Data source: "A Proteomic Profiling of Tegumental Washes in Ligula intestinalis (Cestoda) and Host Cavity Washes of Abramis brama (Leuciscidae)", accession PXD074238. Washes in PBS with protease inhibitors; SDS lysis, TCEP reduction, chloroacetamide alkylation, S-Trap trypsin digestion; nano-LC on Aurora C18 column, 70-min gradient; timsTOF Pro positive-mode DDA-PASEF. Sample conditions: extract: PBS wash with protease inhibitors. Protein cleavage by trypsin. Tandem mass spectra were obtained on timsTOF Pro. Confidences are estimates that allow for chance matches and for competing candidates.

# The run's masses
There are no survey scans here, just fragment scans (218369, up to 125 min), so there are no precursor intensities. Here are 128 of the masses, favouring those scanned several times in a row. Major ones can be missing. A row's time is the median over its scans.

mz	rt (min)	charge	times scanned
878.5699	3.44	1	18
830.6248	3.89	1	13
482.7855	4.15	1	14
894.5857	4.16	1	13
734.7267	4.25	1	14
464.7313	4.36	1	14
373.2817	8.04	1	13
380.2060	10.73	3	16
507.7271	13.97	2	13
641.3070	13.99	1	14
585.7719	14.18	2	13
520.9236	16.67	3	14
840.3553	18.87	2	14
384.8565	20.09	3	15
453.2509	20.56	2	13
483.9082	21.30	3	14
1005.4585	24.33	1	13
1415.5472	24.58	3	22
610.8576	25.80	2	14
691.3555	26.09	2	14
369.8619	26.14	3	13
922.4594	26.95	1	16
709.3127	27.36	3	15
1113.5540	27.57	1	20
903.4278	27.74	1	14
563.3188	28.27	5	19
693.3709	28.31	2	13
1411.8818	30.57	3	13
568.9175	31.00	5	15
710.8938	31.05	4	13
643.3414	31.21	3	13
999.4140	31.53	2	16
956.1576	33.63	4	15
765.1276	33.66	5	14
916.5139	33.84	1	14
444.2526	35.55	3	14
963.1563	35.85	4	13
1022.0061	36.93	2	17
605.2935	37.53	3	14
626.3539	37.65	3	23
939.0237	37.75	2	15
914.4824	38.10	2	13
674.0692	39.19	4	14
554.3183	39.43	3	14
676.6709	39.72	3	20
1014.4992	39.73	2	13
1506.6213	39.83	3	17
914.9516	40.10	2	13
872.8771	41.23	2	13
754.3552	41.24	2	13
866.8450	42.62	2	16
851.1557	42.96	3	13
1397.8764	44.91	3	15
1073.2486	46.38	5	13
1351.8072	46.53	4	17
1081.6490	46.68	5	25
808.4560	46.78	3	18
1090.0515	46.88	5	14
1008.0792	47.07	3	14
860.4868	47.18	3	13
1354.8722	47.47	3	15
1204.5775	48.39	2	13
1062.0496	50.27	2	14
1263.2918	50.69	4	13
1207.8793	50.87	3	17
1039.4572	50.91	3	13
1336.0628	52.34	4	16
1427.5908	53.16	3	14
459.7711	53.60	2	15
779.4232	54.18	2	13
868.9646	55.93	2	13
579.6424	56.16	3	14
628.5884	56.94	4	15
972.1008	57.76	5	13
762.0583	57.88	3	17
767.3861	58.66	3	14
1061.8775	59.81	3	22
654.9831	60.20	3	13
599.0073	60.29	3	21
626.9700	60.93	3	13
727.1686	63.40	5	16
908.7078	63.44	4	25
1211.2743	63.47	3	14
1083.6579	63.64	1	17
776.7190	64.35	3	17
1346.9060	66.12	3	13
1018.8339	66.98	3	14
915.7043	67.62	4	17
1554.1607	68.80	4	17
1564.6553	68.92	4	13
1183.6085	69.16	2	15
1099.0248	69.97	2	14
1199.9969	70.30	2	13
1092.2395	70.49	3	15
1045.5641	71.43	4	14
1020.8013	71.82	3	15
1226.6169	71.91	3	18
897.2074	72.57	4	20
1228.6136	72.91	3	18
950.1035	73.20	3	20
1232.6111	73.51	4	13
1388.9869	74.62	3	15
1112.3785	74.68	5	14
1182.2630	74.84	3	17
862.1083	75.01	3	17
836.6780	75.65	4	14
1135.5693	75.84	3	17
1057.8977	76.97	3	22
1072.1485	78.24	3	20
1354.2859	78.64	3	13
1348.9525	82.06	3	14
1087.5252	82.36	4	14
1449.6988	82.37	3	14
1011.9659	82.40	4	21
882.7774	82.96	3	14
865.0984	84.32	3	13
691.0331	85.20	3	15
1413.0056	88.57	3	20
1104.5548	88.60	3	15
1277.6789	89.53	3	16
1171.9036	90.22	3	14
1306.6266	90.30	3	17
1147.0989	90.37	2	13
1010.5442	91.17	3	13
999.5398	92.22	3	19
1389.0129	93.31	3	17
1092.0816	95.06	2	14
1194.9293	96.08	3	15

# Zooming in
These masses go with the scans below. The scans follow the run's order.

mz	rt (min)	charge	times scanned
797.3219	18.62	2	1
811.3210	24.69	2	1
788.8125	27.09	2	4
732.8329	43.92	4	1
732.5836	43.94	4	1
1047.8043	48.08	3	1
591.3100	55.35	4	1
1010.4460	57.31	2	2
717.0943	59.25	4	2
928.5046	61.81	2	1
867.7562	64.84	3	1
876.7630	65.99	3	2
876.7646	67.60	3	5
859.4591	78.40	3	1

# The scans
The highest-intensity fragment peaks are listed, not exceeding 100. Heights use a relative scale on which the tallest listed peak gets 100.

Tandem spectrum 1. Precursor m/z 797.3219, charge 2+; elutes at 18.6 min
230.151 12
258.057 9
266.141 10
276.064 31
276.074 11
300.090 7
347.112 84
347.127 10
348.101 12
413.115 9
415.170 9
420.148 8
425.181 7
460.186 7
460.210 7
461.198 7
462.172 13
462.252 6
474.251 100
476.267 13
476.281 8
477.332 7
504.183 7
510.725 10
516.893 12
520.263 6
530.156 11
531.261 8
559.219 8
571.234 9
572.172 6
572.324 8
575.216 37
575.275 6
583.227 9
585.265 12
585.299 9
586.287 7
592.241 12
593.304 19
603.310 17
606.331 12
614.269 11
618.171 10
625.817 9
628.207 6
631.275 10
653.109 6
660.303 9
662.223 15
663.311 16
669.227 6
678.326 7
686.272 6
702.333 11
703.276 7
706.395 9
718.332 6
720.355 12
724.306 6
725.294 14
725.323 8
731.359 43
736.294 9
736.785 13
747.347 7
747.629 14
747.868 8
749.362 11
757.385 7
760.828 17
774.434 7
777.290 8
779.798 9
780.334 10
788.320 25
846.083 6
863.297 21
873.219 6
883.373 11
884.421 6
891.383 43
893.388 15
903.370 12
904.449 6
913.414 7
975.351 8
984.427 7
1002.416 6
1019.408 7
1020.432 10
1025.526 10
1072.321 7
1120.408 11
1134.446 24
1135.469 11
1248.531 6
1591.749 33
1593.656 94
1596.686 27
Leading candidate: C(cam)DAIDQC(cam)QEPETK
How sure: almost certain
What each peak is: 474.251 y4; 1593.656 prec; 731.359 y6; 891.383 y7; 575.216 b5; 276.064 b2; 788.320 prec-H2O++; 863.297 b7; 603.310 y5; 230.151 y2-H2O; 1120.408 b9; 585.299 y5-H2O; 258.057 b2-H2O; 559.219 y9-NH3++; 460.186 b4; 703.276 b6; 1002.416 y8-NH3

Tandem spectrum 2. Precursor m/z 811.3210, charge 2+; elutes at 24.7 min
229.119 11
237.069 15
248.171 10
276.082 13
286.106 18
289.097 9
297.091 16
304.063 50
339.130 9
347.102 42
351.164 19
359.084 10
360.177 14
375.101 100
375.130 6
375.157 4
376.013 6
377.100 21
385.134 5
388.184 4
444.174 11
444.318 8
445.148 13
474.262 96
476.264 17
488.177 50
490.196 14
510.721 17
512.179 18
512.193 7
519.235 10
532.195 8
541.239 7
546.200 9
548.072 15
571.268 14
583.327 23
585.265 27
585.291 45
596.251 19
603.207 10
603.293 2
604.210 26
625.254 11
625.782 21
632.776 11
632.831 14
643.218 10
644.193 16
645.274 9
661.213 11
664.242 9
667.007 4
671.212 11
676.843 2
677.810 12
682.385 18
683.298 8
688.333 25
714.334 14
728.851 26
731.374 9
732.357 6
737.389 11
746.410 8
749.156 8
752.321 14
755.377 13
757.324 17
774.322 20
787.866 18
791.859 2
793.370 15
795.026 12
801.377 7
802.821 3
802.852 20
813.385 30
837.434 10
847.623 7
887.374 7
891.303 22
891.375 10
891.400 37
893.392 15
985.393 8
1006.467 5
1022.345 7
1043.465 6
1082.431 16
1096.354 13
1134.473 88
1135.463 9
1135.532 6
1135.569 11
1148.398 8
Against scan 1, the neutral mass is about 28.00 Da heavier. Recurring here: scan 1's y4 and y7. Shifted by that mass: scan 1's b2 to 304.063, b4 to 488.177, b5 to 603.207, b7 to 891.303, b9 to 1148.398.
Leading candidate: (fo)-C(cam)DAIDQC(cam)QEPETK
How sure: highly likely
What each peak is: 375.101 b3; 474.262 y4; 1134.473 y9; 304.063 b2; 488.177 b4; 585.291 y5-H2O; 347.102 a3; 891.400 y7; 891.303 b7; 714.334 y6-NH3; 360.177 y3-NH3; 603.207 b5; 546.200 int. QC(cam)QE; 1148.398 b9; 802.821 prec-NH3++; 603.293 y5

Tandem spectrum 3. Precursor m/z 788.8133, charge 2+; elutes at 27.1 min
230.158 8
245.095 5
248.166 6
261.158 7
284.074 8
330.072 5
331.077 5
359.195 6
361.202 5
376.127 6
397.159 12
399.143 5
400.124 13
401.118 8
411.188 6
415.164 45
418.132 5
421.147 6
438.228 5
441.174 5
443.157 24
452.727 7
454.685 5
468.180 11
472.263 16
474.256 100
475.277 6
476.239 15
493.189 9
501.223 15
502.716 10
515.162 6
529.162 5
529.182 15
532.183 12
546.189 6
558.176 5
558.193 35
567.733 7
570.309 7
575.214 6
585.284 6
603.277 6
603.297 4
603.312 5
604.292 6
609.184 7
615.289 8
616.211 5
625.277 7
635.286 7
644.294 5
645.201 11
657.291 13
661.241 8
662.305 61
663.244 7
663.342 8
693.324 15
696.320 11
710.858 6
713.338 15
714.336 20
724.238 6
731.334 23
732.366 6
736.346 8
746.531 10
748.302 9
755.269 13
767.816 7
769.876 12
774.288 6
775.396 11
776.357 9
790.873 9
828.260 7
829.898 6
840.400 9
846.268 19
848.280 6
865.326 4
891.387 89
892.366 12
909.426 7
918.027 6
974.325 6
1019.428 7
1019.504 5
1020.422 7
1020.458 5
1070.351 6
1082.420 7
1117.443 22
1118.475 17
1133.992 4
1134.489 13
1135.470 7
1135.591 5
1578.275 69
Relative to scan 1, the neutral mass is about 17.02 Da lighter. Shared peaks include that scan's y4, y5 and y7. Shifted by that mass: that scan's b5 to 558.193, b7 to 846.268.
Leading candidate: C(pyrocam)DAIDQC(cam)QEPETK
How sure: more likely than not
What each peak is: 474.256 y4; 891.387 y7; 415.164 a4; 558.193 b5; 443.157 b4; 1117.443 y9-NH3; 714.336 y6-NH3; 846.268 b7; 501.223 y8-H2O++; 713.338 y6-H2O; 1134.489 y9; 615.289 y10-H2O++; 567.733 y9++; 1019.428 y8; 828.260 b7-H2O; 359.195 y3-H2O; 585.284 y5-H2O; 974.325 b8; 330.072 b3; 603.297 y5

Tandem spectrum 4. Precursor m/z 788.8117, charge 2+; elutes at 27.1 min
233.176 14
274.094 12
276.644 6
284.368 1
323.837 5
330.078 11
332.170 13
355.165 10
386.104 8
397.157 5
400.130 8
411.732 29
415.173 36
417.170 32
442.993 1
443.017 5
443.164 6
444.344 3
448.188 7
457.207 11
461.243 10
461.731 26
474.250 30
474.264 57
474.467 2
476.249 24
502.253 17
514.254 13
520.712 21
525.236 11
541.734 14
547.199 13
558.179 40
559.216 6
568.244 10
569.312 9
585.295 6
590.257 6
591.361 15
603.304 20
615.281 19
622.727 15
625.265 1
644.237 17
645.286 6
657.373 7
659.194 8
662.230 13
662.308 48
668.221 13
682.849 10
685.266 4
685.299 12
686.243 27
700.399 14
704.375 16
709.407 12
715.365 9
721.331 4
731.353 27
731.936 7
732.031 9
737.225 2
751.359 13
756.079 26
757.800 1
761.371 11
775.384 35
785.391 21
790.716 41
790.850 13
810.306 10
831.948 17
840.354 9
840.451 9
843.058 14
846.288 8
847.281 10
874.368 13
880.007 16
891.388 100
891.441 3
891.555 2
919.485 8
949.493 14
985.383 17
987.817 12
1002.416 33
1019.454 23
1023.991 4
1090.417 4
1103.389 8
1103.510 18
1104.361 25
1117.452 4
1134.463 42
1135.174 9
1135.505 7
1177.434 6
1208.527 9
Against scan 1, this peptide measures about 17.02 Da lighter. The peaks in common include that scan's y4, y5, y6 and y7. Moved by the same mass: that scan's b4 to 443.164, b6 to 686.243, b7 to 846.288, b9 to 1103.389.
Leading candidate: C(pyrocam)DAIDQC(cam)QEPETK
How sure: more likely than not
What each peak is: 891.388 y7; 1134.463 y9; 558.179 b5; 1002.416 y8-NH3; 474.250 y4; 686.243 b6; 731.353 y6; 1019.454 y8; 603.304 y5; 615.281 y10-H2O++; 874.368 y7-NH3; 330.078 b3; 355.165 int. QEP; 1103.389 b9; 846.288 b7; 443.164 b4; 585.295 y5-H2O; 1117.452 y9-NH3

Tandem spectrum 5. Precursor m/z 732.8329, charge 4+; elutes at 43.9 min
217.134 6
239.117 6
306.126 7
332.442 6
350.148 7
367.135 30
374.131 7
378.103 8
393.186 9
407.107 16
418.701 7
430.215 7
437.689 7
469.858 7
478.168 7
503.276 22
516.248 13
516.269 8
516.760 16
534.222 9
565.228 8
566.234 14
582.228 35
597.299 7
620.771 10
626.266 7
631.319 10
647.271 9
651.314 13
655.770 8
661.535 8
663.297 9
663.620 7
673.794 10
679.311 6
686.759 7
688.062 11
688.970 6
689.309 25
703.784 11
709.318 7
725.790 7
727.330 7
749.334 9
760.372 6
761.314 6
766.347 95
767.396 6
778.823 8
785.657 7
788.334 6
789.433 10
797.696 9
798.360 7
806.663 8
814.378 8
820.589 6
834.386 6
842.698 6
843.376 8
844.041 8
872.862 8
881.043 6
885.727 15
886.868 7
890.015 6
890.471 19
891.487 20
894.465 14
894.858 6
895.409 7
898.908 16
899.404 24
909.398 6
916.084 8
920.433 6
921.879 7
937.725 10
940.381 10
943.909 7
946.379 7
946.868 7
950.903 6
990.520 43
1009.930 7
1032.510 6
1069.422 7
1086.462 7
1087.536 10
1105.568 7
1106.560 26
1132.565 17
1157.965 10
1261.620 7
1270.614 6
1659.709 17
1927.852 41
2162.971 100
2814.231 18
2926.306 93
Leading candidate: LASQHNDPHMC(cam)DFIETHYLDEQVK isolated at M+1
How sure: almost certain
What each peak is: 766.347 b7; 1927.852 y15; 367.135 int. HND; 689.309 y16+++ isotope; 899.404 y14++ isotope; 503.276 y4; 2814.231 y23; 1132.565 y9; 407.107 int. MC(cam)D; 898.908 y14++; 894.465 y7; 651.314 b6; 703.784 b12++; 940.381 b16-NH3++; 631.319 y10++; 749.334 b7-NH3; 797.696 y19+++; 843.376 y20+++; 516.269 y8++; 1261.620 y10; 350.148 int. DPH; 688.970 y16+++

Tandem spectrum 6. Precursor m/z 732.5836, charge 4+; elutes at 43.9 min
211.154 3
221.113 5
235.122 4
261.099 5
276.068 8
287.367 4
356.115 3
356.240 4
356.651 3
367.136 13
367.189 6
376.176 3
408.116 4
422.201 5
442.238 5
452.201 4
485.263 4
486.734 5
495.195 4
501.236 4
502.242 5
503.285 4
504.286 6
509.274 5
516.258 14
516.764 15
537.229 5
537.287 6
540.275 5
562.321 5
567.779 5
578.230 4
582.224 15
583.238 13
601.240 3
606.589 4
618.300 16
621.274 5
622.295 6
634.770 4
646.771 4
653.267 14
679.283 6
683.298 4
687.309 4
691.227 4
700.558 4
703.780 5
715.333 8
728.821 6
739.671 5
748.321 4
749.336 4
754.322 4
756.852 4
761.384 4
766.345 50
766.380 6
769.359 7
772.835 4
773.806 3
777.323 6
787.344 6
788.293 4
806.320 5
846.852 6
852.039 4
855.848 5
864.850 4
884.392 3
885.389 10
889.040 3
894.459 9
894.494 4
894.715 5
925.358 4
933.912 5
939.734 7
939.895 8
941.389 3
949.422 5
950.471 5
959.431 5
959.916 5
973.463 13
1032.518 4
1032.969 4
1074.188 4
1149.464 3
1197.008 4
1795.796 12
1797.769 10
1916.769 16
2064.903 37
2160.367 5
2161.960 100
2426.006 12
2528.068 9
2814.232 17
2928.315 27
Leading candidate: LASQHNDPHMC(cam)DFIETHYLDEQVK
How sure: almost certain
What each peak is: 2161.960 y17; 766.345 b7; 2064.903 y16; 2814.232 y23; 618.300 y5; 516.764 y8++ isotope; 516.258 y8++; 367.136 int. HND; 894.459 y7; 2528.068 y20; 939.895 b16-H2O++; 777.323 b13++; 537.287 b5; 622.295 y10-H2O++; 894.715 b22+++; 703.780 b12++; 1032.969 y16++; 852.039 b21+++; 485.263 y4-H2O; 495.195 int. QHND; 749.336 b7-NH3; 503.285 y4; 761.384 y12++

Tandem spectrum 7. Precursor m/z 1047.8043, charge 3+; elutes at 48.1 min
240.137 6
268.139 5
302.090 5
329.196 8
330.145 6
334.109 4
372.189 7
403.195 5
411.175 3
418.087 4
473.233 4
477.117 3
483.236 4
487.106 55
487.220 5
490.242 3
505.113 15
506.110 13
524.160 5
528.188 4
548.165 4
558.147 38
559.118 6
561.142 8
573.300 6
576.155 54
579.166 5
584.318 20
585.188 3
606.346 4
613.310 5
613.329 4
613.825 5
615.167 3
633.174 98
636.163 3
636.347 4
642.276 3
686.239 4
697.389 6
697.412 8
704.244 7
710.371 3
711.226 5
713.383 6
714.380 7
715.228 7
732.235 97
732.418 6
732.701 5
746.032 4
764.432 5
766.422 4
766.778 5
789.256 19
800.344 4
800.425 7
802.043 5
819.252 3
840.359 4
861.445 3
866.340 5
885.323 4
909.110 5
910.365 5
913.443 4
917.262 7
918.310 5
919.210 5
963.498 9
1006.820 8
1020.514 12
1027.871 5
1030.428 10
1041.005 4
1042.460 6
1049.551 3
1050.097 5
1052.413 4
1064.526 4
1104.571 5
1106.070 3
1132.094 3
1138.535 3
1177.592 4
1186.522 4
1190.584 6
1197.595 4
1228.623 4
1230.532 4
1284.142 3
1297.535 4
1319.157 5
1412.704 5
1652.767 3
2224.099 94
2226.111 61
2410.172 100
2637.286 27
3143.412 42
Leading candidate: C(cam)C(cam)N(-nh3)SAGVGEPSEPTDATTVGDKLDIPSAPGR
How sure: about even
What each peak is: 2410.172 y24; 633.174 b6; 732.235 b7; 2224.099 y22; 487.106 b4-H2O; 576.155 b5; 558.147 b5-H2O; 2637.286 y27; 584.318 y6; 789.256 b8; 505.113 b4; 1020.514 y20++; 329.196 y3; 704.244 a7; 715.228 b7-NH3; 697.389 y7; 713.383 y14++; 559.118 b5-NH3; 918.310 b9; 1319.157 y27++; 418.087 b3; 613.329 y12++; 615.167 b6-H2O

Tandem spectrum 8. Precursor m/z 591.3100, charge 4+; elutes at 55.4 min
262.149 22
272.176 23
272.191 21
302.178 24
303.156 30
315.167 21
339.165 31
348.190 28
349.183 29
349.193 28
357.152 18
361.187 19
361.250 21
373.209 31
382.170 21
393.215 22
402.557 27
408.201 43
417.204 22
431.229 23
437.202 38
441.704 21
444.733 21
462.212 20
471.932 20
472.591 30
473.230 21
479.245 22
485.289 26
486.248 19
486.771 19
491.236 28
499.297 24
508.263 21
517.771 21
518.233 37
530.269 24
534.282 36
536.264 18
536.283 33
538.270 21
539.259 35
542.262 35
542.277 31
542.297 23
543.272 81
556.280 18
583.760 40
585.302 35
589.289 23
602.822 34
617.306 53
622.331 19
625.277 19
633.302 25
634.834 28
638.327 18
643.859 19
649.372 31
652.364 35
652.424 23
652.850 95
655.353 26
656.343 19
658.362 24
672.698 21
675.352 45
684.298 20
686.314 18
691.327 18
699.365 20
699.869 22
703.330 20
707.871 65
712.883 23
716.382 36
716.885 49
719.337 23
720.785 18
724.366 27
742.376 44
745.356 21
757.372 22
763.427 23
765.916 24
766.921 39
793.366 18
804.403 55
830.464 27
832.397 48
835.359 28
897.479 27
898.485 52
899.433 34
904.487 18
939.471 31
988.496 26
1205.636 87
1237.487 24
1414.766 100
Leading candidate: WKGPSFEVQVGLHELLGHGSGK
How sure: highly likely
What each peak is: 1414.766 y14-NH3; 707.871 y14-NH3++; 804.403 a7; 716.885 y14++ isotope; 832.397 b7; 716.382 y14++; 542.262 y6; 652.364 y13++; 539.259 b5-NH3; 602.822 y12++; 348.190 y4; 897.479 y9; 724.366 b13-H2O++; 655.353 y7; 530.269 b9++; 765.916 y15++; 517.771 y10++; 538.270 b5-H2O; 656.343 b12-NH3++; 643.859 y13-NH3++; 638.327 y7-NH3; 556.280 b5

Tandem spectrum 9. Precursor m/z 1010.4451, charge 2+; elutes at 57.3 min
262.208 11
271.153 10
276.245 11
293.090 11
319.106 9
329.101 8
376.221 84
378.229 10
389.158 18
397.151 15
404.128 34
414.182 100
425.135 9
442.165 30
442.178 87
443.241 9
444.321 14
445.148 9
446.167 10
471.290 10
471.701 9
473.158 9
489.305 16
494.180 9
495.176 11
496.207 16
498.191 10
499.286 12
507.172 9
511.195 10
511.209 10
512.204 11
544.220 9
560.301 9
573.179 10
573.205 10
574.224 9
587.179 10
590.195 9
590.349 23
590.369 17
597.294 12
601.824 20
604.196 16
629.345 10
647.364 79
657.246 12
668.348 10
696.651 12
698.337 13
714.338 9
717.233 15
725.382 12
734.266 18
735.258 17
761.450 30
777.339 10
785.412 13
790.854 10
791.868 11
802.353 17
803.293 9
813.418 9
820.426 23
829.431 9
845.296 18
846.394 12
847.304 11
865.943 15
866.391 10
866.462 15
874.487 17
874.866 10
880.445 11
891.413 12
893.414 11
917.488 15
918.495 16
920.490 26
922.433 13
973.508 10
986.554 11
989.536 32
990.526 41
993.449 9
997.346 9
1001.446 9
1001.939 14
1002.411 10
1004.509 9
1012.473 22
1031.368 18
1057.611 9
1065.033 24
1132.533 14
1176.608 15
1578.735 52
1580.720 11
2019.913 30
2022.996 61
Leading candidate: C(cam)Q(-nh3)GIC(cam)DQWDNLGTLTQK
How sure: more likely than not
What each peak is: 414.182 a4; 442.178 b4; 376.221 y3; 647.364 y6; 1578.735 y13; 989.536 y9; 590.349 y5; 1031.368 b8; 845.296 b7; 874.487 y8; 489.305 y4; 717.233 b6; 1001.939 prec-NH3++; 846.394 y14++; 471.290 y4-H2O; 866.391 y15-NH3++; 1001.446 prec-H2O++

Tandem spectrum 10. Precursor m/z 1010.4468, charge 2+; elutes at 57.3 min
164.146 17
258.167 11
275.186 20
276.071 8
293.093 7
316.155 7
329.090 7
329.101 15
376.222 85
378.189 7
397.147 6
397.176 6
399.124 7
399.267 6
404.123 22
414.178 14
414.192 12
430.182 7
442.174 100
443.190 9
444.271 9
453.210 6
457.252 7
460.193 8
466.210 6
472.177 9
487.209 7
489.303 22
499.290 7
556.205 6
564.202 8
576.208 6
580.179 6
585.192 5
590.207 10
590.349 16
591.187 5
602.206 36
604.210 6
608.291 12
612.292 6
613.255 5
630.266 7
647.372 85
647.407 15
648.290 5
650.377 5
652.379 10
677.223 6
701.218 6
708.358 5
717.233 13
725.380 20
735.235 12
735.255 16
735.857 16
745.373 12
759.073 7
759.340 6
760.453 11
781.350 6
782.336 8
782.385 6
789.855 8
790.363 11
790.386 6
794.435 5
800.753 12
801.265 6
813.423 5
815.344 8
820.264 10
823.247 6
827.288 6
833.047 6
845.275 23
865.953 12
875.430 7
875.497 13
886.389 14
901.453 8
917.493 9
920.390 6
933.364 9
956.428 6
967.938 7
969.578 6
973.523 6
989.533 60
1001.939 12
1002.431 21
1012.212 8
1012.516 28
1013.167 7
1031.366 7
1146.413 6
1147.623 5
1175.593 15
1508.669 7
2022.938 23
Leading candidate: C(cam)Q(-nh3)GIC(cam)DQWDNLGTLTQK
How sure: more likely than not
What each peak is: 442.174 b4; 376.222 y3; 647.372 y6; 989.533 y9; 602.206 b5; 845.275 b7; 489.303 y4; 404.123 int. C(cam)DQ; 590.349 y5; 1175.593 y10; 414.178 a4; 717.233 b6; 1001.939 prec-NH3++; 760.453 y7; 790.363 y13++ isotope; 789.855 y13++; 329.090 b3; 1031.366 b8; 1146.413 b9; 827.288 b7-H2O; 781.350 y13-NH3++

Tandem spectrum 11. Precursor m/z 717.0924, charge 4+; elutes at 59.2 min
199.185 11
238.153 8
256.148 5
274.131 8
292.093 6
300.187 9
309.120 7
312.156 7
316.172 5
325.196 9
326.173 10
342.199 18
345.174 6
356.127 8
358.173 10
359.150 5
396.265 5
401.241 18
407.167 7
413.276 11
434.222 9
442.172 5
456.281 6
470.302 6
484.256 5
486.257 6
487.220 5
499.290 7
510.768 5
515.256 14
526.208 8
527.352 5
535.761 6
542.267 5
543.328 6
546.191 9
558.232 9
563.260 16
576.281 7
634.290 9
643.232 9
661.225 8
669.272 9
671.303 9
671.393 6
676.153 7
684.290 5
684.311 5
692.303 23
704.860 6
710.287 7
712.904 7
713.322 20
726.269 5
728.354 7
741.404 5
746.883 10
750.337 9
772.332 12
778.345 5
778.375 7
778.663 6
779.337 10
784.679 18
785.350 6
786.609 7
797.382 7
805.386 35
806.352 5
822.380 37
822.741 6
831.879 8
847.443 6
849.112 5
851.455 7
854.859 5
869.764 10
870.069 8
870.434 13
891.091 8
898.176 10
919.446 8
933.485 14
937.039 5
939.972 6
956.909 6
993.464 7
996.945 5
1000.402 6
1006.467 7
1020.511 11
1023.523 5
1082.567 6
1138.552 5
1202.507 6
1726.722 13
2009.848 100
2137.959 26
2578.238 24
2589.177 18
Leading candidate: no peptide assigned

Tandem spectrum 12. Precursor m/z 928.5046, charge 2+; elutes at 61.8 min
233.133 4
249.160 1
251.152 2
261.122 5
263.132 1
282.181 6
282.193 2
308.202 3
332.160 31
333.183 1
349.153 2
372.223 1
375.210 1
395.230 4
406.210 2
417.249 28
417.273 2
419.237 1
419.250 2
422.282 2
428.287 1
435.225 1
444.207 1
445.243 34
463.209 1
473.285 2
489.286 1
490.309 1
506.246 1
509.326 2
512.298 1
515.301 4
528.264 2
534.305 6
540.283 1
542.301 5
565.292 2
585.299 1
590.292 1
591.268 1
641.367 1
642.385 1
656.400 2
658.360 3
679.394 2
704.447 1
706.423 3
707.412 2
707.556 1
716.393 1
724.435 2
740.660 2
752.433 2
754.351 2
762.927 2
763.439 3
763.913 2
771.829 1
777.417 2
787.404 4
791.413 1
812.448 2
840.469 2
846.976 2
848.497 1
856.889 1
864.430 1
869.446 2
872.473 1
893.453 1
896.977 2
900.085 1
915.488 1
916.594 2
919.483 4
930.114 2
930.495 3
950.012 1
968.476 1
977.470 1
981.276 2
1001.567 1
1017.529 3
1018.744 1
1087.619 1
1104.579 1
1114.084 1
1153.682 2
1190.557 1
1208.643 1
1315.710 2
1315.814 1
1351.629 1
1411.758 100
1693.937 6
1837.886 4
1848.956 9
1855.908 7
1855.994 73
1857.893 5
Leading candidate: FP(ox)ALPPLSPALSDVPYR
How sure: less likely
What each peak is: 1411.758 y13; 1855.994 prec; 445.243 b4; 332.160 b3; 417.249 a4; 534.305 y4; 282.181 int. ALP; 261.122 b2; 542.301 b5; 395.230 int. P(ox)ALP; 233.133 a2; 919.483 prec-H2O++; 1017.529 y9; 762.927 y14++; 724.435 a7; 752.433 b7; 1104.579 y10

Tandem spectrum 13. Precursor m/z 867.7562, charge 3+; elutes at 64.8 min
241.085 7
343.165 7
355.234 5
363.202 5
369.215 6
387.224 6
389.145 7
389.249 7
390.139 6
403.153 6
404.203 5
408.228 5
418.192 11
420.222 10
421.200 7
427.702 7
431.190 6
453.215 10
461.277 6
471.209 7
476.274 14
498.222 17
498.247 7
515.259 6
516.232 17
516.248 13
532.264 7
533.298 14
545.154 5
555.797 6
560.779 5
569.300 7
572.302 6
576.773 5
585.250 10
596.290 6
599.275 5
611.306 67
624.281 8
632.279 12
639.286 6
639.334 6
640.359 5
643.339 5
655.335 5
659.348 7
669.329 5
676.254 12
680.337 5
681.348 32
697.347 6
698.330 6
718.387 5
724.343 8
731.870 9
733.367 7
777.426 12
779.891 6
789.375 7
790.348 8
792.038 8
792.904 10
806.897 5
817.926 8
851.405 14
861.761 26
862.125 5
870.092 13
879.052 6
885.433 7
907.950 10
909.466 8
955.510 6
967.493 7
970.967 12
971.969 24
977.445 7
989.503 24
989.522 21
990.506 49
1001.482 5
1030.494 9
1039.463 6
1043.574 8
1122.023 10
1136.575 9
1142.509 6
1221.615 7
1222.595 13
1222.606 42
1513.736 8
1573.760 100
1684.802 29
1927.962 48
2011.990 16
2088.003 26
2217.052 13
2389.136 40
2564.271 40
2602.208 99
Leading candidate: GHSGWVTQ(deam)IATTPQFPDMILSASR
How sure: more likely than not
What each peak is: 681.348 y12++; 861.761 prec-H2O+++; 989.503 y9; 533.298 y5; 1222.595 b12-H2O; 777.426 y7; 420.222 y4; 1136.575 y10; 731.870 y13++; 817.926 y15++; 624.281 b6; 724.343 b14-H2O++; 733.367 b14++; 596.290 a6; 669.329 b13++; 806.897 b15++

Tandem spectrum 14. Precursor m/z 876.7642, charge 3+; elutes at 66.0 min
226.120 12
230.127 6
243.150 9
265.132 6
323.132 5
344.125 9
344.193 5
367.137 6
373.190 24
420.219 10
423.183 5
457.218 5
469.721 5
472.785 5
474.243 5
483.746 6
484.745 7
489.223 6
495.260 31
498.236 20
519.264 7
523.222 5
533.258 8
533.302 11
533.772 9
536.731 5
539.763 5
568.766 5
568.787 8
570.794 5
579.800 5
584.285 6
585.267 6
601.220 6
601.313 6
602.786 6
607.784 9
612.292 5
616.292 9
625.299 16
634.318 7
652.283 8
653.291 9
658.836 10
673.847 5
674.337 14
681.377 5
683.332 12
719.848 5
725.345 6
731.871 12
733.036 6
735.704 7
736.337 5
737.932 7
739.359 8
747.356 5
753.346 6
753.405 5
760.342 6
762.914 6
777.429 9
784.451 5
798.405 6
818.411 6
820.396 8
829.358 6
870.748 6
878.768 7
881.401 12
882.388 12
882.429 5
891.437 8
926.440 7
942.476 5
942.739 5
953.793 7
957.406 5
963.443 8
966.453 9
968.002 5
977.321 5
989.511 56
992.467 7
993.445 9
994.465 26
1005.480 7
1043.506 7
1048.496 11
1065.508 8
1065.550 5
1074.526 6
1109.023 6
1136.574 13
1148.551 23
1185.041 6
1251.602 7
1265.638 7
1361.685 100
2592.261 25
Leading candidate: (fo)-GHSGWVTQIATTPQFPDMILSASR
How sure: less likely
Not ruled out: GHS(fo)GWVTQIATTPQFPDMILSASR, less likely
What each peak is (top candidate): 1361.685 y12; 989.511 y9; 495.260 y9++; 994.465 b9; 1148.551 b21++; 625.299 b12-H2O++; 1136.574 y10; 731.871 y13++; 881.401 b8; 226.120 int. PQ; 533.302 y5; 1048.496 b19++; 420.219 y4; 344.125 int. PDM; 777.429 y7; 652.283 b6; 1065.508 b10; 533.258 b10++; 568.787 y10++; 820.396 b15++; 926.440 b17++; 489.223 b9-NH3++; 367.137 b4; 585.267 int. PQFPD; 870.748 prec-H2O+++

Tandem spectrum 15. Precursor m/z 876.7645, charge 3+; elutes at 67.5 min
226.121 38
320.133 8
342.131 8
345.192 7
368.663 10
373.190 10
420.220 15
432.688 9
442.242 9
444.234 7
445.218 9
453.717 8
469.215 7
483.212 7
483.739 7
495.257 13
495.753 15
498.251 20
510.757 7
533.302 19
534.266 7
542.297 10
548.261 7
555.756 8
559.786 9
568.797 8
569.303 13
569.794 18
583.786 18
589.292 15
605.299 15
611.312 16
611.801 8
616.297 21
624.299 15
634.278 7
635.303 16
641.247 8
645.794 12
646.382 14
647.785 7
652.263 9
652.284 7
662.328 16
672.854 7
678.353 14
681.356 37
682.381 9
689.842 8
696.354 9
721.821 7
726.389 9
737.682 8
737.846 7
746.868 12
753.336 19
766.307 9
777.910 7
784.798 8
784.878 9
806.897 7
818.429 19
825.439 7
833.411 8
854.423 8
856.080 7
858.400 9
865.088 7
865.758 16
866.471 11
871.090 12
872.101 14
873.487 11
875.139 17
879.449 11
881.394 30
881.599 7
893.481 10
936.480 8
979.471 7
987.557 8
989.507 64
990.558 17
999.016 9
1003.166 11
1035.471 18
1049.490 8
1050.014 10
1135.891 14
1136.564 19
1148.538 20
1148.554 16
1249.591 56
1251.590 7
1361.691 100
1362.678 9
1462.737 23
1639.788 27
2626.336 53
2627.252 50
Leading candidate: (fo)-GHSGWVTQIATTPQFPDMILSASR
How sure: less likely
Not ruled out: GHS(fo)GWVTQIATTPQFPDMILSASR, less likely
What each peak is (top candidate): 1361.691 y12; 989.507 y9; 1249.591 b12-H2O; 681.356 y12++; 881.394 b8; 1639.788 b15; 1462.737 y13; 753.336 b7; 1136.564 y10; 533.302 y5; 583.786 b11++; 1148.554 b21++; 624.299 y11-NH3++; 420.220 y4; 646.382 y6; 495.257 y9++; 746.868 b14++; 871.090 prec-NH3+++; 373.190 int. PQF; 559.786 y10-H2O++; 432.688 b8-NH3++; 568.797 y10++; 652.284 b6; 737.846 b14-H2O++; 634.278 b6-H2O

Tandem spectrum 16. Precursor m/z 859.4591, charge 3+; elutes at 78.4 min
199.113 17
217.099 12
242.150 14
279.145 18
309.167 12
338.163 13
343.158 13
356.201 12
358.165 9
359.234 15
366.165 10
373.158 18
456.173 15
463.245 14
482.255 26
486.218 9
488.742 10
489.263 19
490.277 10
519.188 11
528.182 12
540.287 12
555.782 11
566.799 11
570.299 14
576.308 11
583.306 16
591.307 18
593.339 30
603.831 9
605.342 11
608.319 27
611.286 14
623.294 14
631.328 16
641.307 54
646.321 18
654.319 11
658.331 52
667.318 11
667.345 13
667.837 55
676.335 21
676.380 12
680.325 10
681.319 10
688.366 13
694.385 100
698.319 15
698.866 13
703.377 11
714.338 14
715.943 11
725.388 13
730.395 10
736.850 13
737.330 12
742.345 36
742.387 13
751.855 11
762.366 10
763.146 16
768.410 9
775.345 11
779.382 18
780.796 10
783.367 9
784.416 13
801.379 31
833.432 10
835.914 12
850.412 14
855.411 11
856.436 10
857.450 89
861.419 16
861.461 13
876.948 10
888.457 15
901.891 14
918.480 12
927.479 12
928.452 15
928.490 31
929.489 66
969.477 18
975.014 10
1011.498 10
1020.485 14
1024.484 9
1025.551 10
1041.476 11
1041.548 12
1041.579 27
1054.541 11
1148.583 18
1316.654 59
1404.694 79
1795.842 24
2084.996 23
Leading candidate: SVIEDVKNTYTTALLAYTFSLAR
How sure: highly likely
What each peak is: 694.385 y6; 857.450 y7; 1404.694 b13-H2O; 667.837 b12-NH3++; 928.490 y8; 593.339 y5; 1041.579 y9; 676.335 b12++; 969.477 b9-NH3; 359.234 y3; 667.345 b12-H2O++; 676.380 y6-H2O; 576.308 y5-NH3; 366.165 int. TYT; 768.410 b14++

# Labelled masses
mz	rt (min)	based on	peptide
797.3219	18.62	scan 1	C(cam)DAIDQC(cam)QEPETK
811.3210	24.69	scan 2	(fo)-C(cam)DAIDQC(cam)QEPETK
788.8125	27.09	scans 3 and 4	C(pyrocam)DAIDQC(cam)QEPETK (uncertain)
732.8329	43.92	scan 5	LASQHNDPHMC(cam)DFIETHYLDEQVK isolated at M+1
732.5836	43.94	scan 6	LASQHNDPHMC(cam)DFIETHYLDEQVK
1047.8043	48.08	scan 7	C(cam)C(cam)N(-nh3)SAGVGEPSEPTDATTVGDKLDIPSAPGR (only a guess)
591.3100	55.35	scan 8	WKGPSFEVQVGLHELLGHGSGK
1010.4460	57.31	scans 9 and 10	C(cam)Q(-nh3)GIC(cam)DQWDNLGTLTQK (uncertain)
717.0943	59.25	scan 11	unknown
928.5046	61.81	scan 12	FP(ox)ALPPLSPALSDVPYR (only a guess)
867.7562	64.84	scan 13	GHSGWVTQ(deam)IATTPQFPDMILSASR (uncertain)
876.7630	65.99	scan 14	(fo)-GHSGWVTQIATTPQFPDMILSASR (only a guess)
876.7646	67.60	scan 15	(fo)-GHSGWVTQIATTPQFPDMILSASR (only a guess)
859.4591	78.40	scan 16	SVIEDVKNTYTTALLAYTFSLAR